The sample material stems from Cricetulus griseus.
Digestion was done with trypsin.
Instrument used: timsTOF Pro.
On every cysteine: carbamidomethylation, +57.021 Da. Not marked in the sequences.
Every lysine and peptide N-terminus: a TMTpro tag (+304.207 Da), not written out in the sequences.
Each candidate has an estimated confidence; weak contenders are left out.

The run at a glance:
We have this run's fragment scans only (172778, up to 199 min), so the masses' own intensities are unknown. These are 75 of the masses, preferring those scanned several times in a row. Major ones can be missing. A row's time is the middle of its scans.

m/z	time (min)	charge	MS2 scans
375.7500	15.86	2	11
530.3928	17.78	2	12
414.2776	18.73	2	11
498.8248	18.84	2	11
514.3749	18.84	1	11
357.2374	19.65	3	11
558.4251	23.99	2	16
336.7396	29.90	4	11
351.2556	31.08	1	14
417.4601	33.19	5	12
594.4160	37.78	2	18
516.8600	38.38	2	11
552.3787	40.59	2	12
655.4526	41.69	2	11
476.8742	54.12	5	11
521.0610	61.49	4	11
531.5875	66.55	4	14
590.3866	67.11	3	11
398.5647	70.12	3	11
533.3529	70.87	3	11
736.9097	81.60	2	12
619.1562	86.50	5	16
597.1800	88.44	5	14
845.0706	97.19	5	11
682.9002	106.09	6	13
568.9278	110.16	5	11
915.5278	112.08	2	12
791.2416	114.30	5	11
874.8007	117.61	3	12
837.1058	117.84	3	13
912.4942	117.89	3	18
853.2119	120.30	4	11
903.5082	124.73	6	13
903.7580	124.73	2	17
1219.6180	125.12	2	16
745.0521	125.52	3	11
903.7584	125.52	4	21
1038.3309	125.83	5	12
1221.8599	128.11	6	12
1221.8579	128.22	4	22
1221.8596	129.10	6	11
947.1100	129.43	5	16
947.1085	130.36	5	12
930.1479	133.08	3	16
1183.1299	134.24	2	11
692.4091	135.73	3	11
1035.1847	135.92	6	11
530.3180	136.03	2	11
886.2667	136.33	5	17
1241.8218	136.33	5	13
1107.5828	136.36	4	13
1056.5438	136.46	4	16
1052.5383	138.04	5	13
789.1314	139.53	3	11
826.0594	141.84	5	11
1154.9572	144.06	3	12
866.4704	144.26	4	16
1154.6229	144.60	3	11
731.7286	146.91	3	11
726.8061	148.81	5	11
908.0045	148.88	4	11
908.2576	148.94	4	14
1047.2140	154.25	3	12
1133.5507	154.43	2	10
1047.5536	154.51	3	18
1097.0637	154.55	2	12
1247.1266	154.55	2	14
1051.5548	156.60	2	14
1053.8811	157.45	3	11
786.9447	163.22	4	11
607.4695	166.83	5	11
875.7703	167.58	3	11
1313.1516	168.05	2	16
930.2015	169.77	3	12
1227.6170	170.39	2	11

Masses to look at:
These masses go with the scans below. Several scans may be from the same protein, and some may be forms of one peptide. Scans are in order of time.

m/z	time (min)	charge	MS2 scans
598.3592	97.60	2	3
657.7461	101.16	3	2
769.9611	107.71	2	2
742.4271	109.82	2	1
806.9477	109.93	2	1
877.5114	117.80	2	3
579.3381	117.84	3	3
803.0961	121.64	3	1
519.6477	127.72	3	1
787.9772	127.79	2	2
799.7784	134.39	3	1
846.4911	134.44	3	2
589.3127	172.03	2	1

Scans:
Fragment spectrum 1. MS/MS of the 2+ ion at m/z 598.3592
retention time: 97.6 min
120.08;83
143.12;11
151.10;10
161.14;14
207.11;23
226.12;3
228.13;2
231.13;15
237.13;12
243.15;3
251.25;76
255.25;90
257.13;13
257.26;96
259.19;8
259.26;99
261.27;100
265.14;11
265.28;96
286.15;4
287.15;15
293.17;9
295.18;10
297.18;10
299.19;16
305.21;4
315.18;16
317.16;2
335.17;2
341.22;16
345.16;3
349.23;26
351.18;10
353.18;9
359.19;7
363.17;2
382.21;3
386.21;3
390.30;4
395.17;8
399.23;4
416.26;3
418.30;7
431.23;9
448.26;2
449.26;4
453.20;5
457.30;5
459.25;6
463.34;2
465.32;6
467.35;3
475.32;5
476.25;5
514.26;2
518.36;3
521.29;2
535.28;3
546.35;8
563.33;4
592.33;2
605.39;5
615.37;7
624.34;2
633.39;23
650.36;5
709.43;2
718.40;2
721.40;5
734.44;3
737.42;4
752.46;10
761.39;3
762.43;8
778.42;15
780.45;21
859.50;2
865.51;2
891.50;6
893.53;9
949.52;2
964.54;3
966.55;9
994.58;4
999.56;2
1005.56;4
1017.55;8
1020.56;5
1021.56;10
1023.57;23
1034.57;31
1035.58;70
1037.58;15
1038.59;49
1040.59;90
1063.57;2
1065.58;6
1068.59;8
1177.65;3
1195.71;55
Peptide call: IGASFLQR
Estimated confidence: 90%
Other candidates: none
From: Aspartate aminotransferase (A0A8C2MQQ8)
Peak labels: 120.08 [Imm-F] | 286.15 [y(2)-NH3] | 305.21 [intact tag] | 390.30 [a(1)] | 399.23 [y(3)-NH3] | 416.26 [y(3)] | 418.30 [b(1)] | 475.32 [b(2)] | 518.36 [a(3)] | 546.35 [b(3)] | 563.33 [y(4)] | 605.39 [a(4)] | 615.37 [b(4)-H2O] | 633.39 [b(4)] | 650.36 [y(5)] | 721.40 [y(6)] | 752.46 [a(5)] | 761.39 [y(7)-NH3] | 762.43 [b(5)-H2O] | 778.42 [y(7)] | 780.45 [b(5)] | 893.53 [b(6)] | 1195.71 [p]

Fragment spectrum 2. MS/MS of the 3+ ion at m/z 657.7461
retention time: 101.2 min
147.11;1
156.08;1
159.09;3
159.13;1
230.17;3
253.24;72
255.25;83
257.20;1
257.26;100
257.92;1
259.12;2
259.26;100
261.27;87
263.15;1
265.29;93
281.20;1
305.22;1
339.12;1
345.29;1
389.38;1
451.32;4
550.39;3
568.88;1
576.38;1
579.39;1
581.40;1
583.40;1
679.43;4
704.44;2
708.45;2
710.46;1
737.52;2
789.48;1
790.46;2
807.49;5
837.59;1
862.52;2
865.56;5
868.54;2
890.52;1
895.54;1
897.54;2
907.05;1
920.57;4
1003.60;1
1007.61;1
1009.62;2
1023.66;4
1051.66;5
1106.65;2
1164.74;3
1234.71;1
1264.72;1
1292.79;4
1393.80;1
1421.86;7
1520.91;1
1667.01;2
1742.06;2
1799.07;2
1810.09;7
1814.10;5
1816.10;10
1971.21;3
Peptide call: KQWLQEVK
Estimated confidence: 90%
Other candidates: none
From: Aspartate aminotransferase (A0A8C2MQQ8)
Peak labels: 159.09 [Imm-W] | 305.22 [intact tag] | 451.32 [y(1)] | 550.39 [y(2)] | 679.43 [y(3)] | 737.52 [b(1)] | 789.48 [y(4)-H2O] | 790.46 [y(4)-NH3] | 807.49 [y(4)] | 920.57 [y(5)] | 1023.66 [a(3)] | 1051.66 [b(3)] | 1106.65 [y(6)] | 1164.74 [b(4)] | 1234.71 [y(7)] | 1292.79 [b(5)] | 1520.91 [b(7)] | 1971.21 [p]

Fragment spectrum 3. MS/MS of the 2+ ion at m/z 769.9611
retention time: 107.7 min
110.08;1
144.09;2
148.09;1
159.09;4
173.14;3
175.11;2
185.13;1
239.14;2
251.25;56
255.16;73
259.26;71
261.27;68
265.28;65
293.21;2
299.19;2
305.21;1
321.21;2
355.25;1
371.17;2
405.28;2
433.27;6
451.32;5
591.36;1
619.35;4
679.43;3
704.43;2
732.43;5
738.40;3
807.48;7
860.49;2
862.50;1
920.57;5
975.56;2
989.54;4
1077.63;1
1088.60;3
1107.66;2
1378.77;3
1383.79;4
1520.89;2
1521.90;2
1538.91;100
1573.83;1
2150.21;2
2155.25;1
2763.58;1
Against scan 2, this peptide measures about 432.31 Da lighter. Shared peaks include that scan's y(1), y(3), y(4) and y(5). Shifted by that mass: scan 2's b(3) to 619.35 (b(2) here), b(4) to 732.43 (b(3) here), b(5) to 860.49 (b(4) here), b(7) to 1088.60 (b(6) here).
Peptide call: QWLQEVK
Estimated confidence: 90%
Other candidates: none
From: Aspartate aminotransferase (A0A8C2MQQ8)
Peak labels: 159.09 [Imm-W] | 405.28 [a(1)] | 433.27 [b(1)] | 451.32 [y(1)] | 591.36 [a(2)] | 619.35 [b(2)] | 679.43 [y(3)] | 704.43 [a(3)] | 732.43 [b(3)] | 807.48 [y(4)] | 860.49 [b(4)] | 920.57 [y(5)] | 989.54 [b(5)] | 1088.60 [b(6)] | 1538.91 [p]

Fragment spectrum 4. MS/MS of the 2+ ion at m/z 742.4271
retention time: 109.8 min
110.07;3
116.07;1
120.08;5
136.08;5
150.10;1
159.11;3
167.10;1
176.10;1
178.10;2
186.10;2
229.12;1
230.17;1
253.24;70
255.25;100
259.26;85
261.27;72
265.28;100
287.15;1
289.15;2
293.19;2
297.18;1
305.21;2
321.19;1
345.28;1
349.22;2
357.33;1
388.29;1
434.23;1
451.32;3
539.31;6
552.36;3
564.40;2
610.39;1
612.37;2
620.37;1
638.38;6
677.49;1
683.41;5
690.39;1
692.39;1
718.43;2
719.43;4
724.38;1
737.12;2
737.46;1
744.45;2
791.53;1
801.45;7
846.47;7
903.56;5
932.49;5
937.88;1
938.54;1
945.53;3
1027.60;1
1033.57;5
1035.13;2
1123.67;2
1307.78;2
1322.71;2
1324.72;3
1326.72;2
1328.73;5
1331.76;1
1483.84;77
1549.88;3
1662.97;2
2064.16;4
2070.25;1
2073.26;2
Peptide call: FSVYMTK
Estimated confidence: 60%
Other candidates: none
From: Aspartate aminotransferase (A0A8C2MQQ8), if the peptide is right
Peak labels: 136.08 [Imm-Y] | 305.21 [intact tag] | 451.32 [y(1)] | 539.31 [b(2)] | 552.36 [y(2)] | 610.39 [a(3)] | 620.37 [b(3)-H2O] | 638.38 [b(3)] | 683.41 [y(3)] | 801.45 [b(4)] | 846.47 [y(4)] | 932.49 [b(5)] | 945.53 [y(5)] | 1483.84 [p]

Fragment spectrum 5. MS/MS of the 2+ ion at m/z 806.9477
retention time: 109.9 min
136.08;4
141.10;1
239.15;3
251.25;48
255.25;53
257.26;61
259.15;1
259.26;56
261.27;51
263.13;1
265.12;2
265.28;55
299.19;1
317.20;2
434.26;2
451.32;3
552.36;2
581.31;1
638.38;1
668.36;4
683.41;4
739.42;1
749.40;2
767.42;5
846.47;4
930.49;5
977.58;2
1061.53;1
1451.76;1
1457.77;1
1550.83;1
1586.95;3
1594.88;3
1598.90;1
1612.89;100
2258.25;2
Peptide call: EFSVYMTK
Estimated confidence: 90%
Other candidates: none
From: Aspartate aminotransferase (A0A8C2MQQ8)
Peak labels: 136.08 [Imm-Y] | 434.26 [b(1)] | 451.32 [y(1)] | 552.36 [y(2)] | 668.36 [b(3)] | 683.41 [y(3)] | 767.42 [b(4)] | 846.47 [y(4)] | 930.49 [b(5)] | 1061.53 [b(6)] | 1612.89 [p]

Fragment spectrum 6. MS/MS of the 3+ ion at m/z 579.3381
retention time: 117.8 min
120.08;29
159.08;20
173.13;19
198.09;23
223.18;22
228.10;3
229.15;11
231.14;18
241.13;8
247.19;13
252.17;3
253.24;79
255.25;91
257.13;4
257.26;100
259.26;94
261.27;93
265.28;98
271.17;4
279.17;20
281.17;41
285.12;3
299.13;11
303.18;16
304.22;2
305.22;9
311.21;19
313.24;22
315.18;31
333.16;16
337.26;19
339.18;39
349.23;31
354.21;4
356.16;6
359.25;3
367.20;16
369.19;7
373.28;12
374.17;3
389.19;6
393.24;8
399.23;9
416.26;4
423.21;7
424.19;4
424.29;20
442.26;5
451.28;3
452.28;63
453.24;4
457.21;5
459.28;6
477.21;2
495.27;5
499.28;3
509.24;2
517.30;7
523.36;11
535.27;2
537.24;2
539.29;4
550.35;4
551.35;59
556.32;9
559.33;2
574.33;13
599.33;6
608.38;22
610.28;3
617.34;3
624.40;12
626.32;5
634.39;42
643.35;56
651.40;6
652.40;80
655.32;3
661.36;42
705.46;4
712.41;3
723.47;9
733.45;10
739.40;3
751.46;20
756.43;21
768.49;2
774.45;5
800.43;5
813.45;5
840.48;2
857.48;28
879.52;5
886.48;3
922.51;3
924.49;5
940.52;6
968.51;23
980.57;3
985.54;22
Peptide call: FVTVQTIS[-18.0106]GTGALR
Estimated confidence: 85%
Other candidates: none
From: Aspartate aminotransferase (A0A8C2MQQ8)
Peak labels: 120.08 [Imm-F] | 271.17 [y(2)-NH3] | 285.12 [internal S[-18.0106]GTG] | 399.23 [y(4)-NH3] | 416.26 [y(4)] | 424.29 [a(1)] | 452.28 [b(1)] | 517.30 [y(5)] | 523.36 [a(2)] | 551.35 [b(2)] | 556.32 [y(6)-H2O] | 574.33 [y(6)] | 624.40 [a(3)] | 626.32 [y(7)-NH3] | 634.39 [b(3)-H2O] | 643.35 [y(7)] | 652.40 [b(3)] | 723.47 [a(4)] | 733.45 [b(4)-H2O] | 739.40 [y(8)-NH3] | 751.46 [b(4)] | 756.43 [y(8)] | 857.48 [y(9)] | 879.52 [b(5)] | 968.51 [y(10)-NH3] | 980.57 [b(6)] | 985.54 [y(10)]

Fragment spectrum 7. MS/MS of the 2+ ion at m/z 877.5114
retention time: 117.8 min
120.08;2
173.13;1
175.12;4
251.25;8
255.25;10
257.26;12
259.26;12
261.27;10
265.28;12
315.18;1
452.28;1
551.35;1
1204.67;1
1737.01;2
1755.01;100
Peptide call: FVTVQTISGTGALR
Estimated confidence: 60%
Other candidates: none
From: Aspartate aminotransferase (A0A8C2MQQ8), if the peptide is right
Peak labels: 120.08 [Imm-F] | 175.12 [y(1)] | 452.28 [b(1)] | 551.35 [b(2)]

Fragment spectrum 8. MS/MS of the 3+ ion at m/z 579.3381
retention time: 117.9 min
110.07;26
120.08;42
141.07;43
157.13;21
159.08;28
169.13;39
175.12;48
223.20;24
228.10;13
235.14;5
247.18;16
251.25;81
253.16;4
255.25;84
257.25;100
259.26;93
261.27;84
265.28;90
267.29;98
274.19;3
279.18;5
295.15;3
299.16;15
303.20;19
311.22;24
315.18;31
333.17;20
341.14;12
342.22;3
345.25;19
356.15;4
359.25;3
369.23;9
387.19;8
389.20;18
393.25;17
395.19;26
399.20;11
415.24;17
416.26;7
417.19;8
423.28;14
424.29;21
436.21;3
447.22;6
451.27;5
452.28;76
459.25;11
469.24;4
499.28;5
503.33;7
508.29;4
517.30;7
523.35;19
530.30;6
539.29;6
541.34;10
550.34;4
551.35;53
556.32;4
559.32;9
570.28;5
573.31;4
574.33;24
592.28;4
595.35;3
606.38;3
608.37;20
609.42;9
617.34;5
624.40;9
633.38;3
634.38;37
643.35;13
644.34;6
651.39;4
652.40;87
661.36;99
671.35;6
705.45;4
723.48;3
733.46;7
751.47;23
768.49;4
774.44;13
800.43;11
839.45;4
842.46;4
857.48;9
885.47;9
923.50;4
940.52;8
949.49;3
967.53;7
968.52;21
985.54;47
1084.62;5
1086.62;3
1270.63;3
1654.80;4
Same precursor as scan 6 and at about the same time. A modification may sit on another residue here, which would move the fragments between the two sites. Recurring here: that scan's b(2), b(3), b(4), y(4), y(5), y(6), y(9) and y(10).
Peptide call: FVTVQT[-18.0106]ISGTGALR
Estimated confidence: 90%
Other candidates: none
From: Aspartate aminotransferase (A0A8C2MQQ8)
Peak labels: 120.08 [Imm-F] | 175.12 [y(1)] | 416.26 [y(4)] | 424.29 [a(1)] | 452.28 [b(1)] | 517.30 [y(5)] | 523.35 [a(2)] | 551.35 [b(2)] | 556.32 [y(6)-H2O] | 574.33 [y(6)] | 624.40 [a(3)] | 634.38 [b(3)-H2O] | 643.35 [y(7)-H2O] | 644.34 [y(7)-NH3] | 652.40 [b(3)] | 661.36 [y(7)] | 733.46 [b(4)-H2O] | 751.47 [b(4)] | 774.44 [y(8)] | 857.48 [y(9)] | 967.53 [y(10)-H2O] | 968.52 [y(10)-NH3] | 985.54 [y(10)] | 1084.62 [y(11)]

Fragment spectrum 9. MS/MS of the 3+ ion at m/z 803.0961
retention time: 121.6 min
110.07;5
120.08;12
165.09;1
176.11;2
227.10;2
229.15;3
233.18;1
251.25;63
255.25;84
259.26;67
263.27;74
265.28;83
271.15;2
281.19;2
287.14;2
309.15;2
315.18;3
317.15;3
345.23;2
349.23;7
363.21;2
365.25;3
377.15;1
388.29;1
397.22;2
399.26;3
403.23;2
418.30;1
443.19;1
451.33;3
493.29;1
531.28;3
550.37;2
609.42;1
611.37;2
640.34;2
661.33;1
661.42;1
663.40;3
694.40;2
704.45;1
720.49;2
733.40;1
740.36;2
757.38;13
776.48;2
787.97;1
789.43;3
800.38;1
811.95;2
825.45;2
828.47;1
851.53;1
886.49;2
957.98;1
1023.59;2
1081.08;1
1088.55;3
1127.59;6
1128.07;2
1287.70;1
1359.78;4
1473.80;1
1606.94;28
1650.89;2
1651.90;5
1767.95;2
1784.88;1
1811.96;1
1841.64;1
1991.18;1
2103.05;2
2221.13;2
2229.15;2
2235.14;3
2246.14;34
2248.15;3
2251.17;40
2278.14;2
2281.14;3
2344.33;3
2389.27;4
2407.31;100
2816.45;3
Peptide call: GMFCFTGLKPEQVER
Estimated confidence: 75%
Other candidates: none
From: Aspartate aminotransferase (A0A8C2MQQ8), if the peptide is right
Peak labels: 120.08 [Imm-F] | 287.14 [y(2)-NH3] | 403.23 [y(3)] | 531.28 [y(4)] | 640.34 [b(3)] | 740.36 [y(6)-NH3] | 757.38 [y(6)] | 800.38 [b(4)] | 1359.78 [y(9)] | 1650.89 [b(9)] | 1767.95 [y(12)]

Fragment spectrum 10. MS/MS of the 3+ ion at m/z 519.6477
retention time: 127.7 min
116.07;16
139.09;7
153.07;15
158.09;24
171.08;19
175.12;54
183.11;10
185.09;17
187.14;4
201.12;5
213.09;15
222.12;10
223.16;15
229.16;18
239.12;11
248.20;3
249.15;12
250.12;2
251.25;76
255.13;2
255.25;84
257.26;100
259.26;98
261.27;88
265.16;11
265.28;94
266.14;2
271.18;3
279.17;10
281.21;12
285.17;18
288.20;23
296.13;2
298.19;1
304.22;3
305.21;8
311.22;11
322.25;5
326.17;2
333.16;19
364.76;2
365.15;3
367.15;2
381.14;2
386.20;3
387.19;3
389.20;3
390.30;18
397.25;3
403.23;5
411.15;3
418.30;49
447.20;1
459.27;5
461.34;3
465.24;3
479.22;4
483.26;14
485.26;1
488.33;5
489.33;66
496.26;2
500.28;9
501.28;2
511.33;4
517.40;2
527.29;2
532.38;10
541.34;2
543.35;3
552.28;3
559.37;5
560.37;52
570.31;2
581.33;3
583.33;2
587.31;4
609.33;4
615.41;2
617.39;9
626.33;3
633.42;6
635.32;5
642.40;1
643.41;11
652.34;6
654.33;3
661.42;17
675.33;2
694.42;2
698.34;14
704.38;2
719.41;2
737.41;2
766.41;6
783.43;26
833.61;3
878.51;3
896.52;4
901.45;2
Peptide call: IAATILT[-18.0106]SPDLR
Estimated confidence: 60%
Other candidates: IAATILTS[-18.0106]PDLR (prob. 25%)
These differ only in where the modification sits.
From: Aspartate aminotransferase (A0A8C2MQQ8)
Peak labels (top candidate): 158.09 [y(1)-NH3] | 175.12 [y(1)] | 271.18 [y(2)-NH3] | 288.20 [y(2)] | 305.21 [intact tag] | 326.17 [internal PDL] | 386.20 [y(3)-NH3] | 390.30 [a(1)] | 403.23 [y(3)] | 418.30 [b(1)] | 461.34 [a(2)] | 483.26 [y(4)-NH3] | 489.33 [b(2)] | 500.28 [y(4)] | 532.38 [a(3)] | 560.37 [b(3)] | 587.31 [y(5)] | 633.42 [a(4)] | 643.41 [b(4)-H2O] | 652.34 [y(6)-H2O] | 661.42 [b(4)] | 766.41 [y(7)-NH3] | 783.43 [y(7)] | 878.51 [y(8)-H2O] | 896.52 [y(8)]

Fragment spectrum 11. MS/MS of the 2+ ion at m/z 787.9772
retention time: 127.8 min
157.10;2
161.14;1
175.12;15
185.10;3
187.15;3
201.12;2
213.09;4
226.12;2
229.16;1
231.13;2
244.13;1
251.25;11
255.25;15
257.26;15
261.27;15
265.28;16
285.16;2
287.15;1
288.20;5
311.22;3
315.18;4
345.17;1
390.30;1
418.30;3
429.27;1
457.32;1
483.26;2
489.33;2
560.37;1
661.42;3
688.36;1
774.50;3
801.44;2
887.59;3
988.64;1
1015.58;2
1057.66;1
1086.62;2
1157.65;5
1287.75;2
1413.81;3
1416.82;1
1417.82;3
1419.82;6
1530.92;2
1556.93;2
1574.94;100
Peptide call: IAATILTSPDLR
Estimated confidence: 99%
Other candidates: none
From: Aspartate aminotransferase (A0A8C2MQQ8)
Peak labels: 175.12 [y(1)] | 288.20 [y(2)] | 390.30 [a(1)] | 418.30 [b(1)] | 483.26 [y(4)-NH3] | 489.33 [b(2)] | 560.37 [b(3)] | 661.42 [b(4)] | 688.36 [y(6)] | 774.50 [b(5)] | 801.44 [y(7)] | 887.59 [b(6)] | 988.64 [b(7)] | 1015.58 [y(9)] | 1057.66 [b(8)-H2O] | 1086.62 [y(10)] | 1157.65 [y(11)] | 1287.75 [b(10)] | 1574.94 [p]

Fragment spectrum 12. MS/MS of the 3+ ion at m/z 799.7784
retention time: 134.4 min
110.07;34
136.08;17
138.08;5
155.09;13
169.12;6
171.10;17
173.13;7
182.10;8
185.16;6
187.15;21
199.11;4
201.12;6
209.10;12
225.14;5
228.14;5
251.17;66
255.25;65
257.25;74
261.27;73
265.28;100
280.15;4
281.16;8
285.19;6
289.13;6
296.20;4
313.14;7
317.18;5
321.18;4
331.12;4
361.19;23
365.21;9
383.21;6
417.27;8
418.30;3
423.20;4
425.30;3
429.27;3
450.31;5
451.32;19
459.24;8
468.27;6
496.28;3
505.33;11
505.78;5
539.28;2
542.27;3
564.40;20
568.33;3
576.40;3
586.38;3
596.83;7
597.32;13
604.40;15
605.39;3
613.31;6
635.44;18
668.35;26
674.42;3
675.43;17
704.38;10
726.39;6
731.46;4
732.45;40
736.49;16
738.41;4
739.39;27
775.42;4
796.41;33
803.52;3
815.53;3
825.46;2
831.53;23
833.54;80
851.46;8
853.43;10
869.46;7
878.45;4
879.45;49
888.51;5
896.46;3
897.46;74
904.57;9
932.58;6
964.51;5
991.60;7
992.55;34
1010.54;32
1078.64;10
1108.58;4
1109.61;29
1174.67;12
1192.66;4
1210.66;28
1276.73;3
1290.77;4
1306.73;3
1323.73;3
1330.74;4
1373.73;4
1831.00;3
Peptide call: ISVAGVTSGNVGYLAHAIHQV
Estimated confidence: 99%
Other candidates: none
From: Aspartate aminotransferase (A0A8C2MQQ8)
Peak labels: 110.07 [Imm-H] | 136.08 [Imm-Y] | 418.30 [b(1)] | 496.28 [y(4)] | 505.33 [b(2)] | 576.40 [a(3)] | 604.40 [b(3)] | 675.43 [b(4)] | 704.38 [y(6)] | 732.45 [b(5)] | 775.42 [y(7)] | 831.53 [b(6)] | 853.43 [y(17)-NH3++] | 888.51 [y(8)] | 897.46 [y(18)++] | 904.57 [a(7)] | 932.58 [b(7)] | 1108.58 [y(10)] | 1831.00 [b(16)]

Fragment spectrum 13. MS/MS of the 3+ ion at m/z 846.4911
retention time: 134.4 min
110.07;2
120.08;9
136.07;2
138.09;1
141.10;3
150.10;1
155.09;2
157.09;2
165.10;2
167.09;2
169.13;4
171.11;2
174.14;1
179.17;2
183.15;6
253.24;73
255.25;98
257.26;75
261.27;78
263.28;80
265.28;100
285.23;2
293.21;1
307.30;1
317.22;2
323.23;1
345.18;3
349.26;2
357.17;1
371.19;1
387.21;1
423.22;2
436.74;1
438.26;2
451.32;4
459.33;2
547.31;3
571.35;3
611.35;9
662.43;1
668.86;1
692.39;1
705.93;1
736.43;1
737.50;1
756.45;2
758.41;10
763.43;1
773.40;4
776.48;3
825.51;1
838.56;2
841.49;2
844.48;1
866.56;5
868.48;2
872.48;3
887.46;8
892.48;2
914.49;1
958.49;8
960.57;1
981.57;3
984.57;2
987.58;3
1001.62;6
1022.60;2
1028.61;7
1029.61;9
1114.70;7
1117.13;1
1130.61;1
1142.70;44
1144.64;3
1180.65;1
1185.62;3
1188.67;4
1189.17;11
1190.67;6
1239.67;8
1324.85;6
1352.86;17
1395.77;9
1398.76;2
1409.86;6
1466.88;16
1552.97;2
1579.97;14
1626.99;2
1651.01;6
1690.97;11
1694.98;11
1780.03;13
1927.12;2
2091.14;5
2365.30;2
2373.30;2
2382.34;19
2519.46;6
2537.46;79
Peptide call: KEYLPIGGLAEFCK
Estimated confidence: 99%
Other candidates: none
From: Aspartate aminotransferase (A0A8C2MQQ8)
Peak labels: 120.08 [Imm-F] | 136.07 [Imm-Y] | 371.19 [internal GLAE] | 451.32 [y(1)] | 611.35 [y(2)] | 758.41 [y(3)] | 838.56 [a(2)] | 866.56 [b(2)] | 887.46 [y(4)] | 892.48 [y(13)-NH3++] | 958.49 [y(5)] | 1001.62 [a(3)] | 1029.61 [b(3)] | 1114.70 [a(4)] | 1142.70 [b(4)] | 1185.62 [y(8)] | 1324.85 [a(6)] | 1352.86 [b(6)] | 1395.77 [y(10)] | 1409.86 [b(7)] | 1466.88 [b(8)] | 1579.97 [b(9)] | 1651.01 [b(10)] | 1780.03 [b(11)] | 1927.12 [b(12)] | 2537.46 [p]

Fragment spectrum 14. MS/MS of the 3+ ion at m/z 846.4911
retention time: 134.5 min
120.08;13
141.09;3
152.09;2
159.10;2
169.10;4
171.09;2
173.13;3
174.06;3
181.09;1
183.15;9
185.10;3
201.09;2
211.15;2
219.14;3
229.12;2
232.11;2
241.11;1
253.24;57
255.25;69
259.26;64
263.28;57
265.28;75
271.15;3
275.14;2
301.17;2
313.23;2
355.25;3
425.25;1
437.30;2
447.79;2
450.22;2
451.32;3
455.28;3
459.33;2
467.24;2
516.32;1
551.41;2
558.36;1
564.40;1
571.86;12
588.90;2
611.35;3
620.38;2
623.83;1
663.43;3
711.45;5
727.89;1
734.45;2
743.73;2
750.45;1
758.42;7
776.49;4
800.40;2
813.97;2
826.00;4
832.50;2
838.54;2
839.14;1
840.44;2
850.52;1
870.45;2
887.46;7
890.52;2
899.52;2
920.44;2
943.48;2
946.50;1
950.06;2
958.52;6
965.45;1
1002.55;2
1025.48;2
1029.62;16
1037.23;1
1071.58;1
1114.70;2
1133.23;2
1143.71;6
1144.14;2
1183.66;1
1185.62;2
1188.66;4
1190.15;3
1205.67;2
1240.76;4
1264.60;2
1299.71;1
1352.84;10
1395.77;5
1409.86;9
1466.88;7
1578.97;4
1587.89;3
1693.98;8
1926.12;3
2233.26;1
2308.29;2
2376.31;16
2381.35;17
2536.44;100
The same precursor as scan 13 and at about the same time. Shared peaks include scan 13's b(7), b(8), y(1), y(2), y(3), y(4), y(8) and y(10).
Peptide call: KEYLPIGGLAEFCK
Estimated confidence: 90%
Other candidates: none
From: Aspartate aminotransferase (A0A8C2MQQ8)
Peak labels: 120.08 [Imm-F] | 451.32 [y(1)] | 571.86 [b(4)++] | 611.35 [y(2)] | 620.38 [b(5)++] | 758.42 [y(3)] | 826.00 [b(10)++] | 887.46 [y(4)] | 890.52 [b(11)++] | 1029.62 [b(3)] | 1071.58 [y(6)] | 1185.62 [y(8)] | 1352.84 [b(6)] | 1395.77 [y(10)] | 1409.86 [b(7)] | 1466.88 [b(8)]

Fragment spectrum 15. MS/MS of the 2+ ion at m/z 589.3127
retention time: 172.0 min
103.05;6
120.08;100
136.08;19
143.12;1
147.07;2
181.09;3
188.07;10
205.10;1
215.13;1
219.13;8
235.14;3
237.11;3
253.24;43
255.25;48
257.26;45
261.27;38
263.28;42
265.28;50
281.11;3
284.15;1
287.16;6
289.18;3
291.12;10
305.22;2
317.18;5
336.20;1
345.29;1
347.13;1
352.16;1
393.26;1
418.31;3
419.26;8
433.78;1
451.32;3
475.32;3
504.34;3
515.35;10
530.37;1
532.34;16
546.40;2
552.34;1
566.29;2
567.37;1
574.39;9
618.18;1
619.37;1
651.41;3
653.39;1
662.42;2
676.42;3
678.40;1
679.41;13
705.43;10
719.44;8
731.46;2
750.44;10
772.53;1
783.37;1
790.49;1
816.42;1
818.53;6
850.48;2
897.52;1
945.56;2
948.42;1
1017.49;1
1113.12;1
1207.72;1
Peptide call: NLFAFFD
Estimated confidence: 35%
Other candidates: none
From: Aspartate aminotransferase (A0A8C2MQQ8), if the peptide is right
Peak labels: 120.08 [Imm-F] | 281.11 [y(2)] | 419.26 [b(1)] | 504.34 [a(2)] | 532.34 [b(2)] | 651.41 [a(3)] | 679.41 [b(3)] | 750.44 [b(4)] | 897.52 [b(5)]

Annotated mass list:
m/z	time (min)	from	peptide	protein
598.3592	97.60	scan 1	IGASFLQR	Aspartate aminotransferase (A0A8C2MQQ8)
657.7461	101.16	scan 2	KQWLQEVK	Aspartate aminotransferase (A0A8C2MQQ8)
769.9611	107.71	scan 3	QWLQEVK	Aspartate aminotransferase (A0A8C2MQQ8)
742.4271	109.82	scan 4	FSVYMTK (uncertain)	Aspartate aminotransferase (A0A8C2MQQ8), if the peptide is right
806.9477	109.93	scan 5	EFSVYMTK	Aspartate aminotransferase (A0A8C2MQQ8)
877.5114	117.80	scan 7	FVTVQTISGTGALR (uncertain)	Aspartate aminotransferase (A0A8C2MQQ8), if the peptide is right
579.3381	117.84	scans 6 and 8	FVTVQT[-18.0106]ISGTGALR	Aspartate aminotransferase (A0A8C2MQQ8)
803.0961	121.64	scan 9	GMFCFTGLKPEQVER (uncertain)	Aspartate aminotransferase (A0A8C2MQQ8), if the peptide is right
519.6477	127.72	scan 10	IAATILT[-18.0106]SPDLR (site uncertain)	Aspartate aminotransferase (A0A8C2MQQ8)
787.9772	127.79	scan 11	IAATILTSPDLR	Aspartate aminotransferase (A0A8C2MQQ8)
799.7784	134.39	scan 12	ISVAGVTSGNVGYLAHAIHQV	Aspartate aminotransferase (A0A8C2MQQ8)
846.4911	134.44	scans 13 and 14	KEYLPIGGLAEFCK	Aspartate aminotransferase (A0A8C2MQQ8)
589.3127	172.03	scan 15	NLFAFFD (only a guess)	Aspartate aminotransferase (A0A8C2MQQ8), if the peptide is right

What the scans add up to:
- Scans 1, 2, 3, 5, 6, 8, 10, 11, 12, 13 and 14: 8 peptides of Aspartate aminotransferase (A0A8C2MQQ8). These scans cover residues 94-107, 126-147, 326-345, 397-404 and 408-428 of its 436 residues. Scans 4, 7, 9 and 15 may belong here too.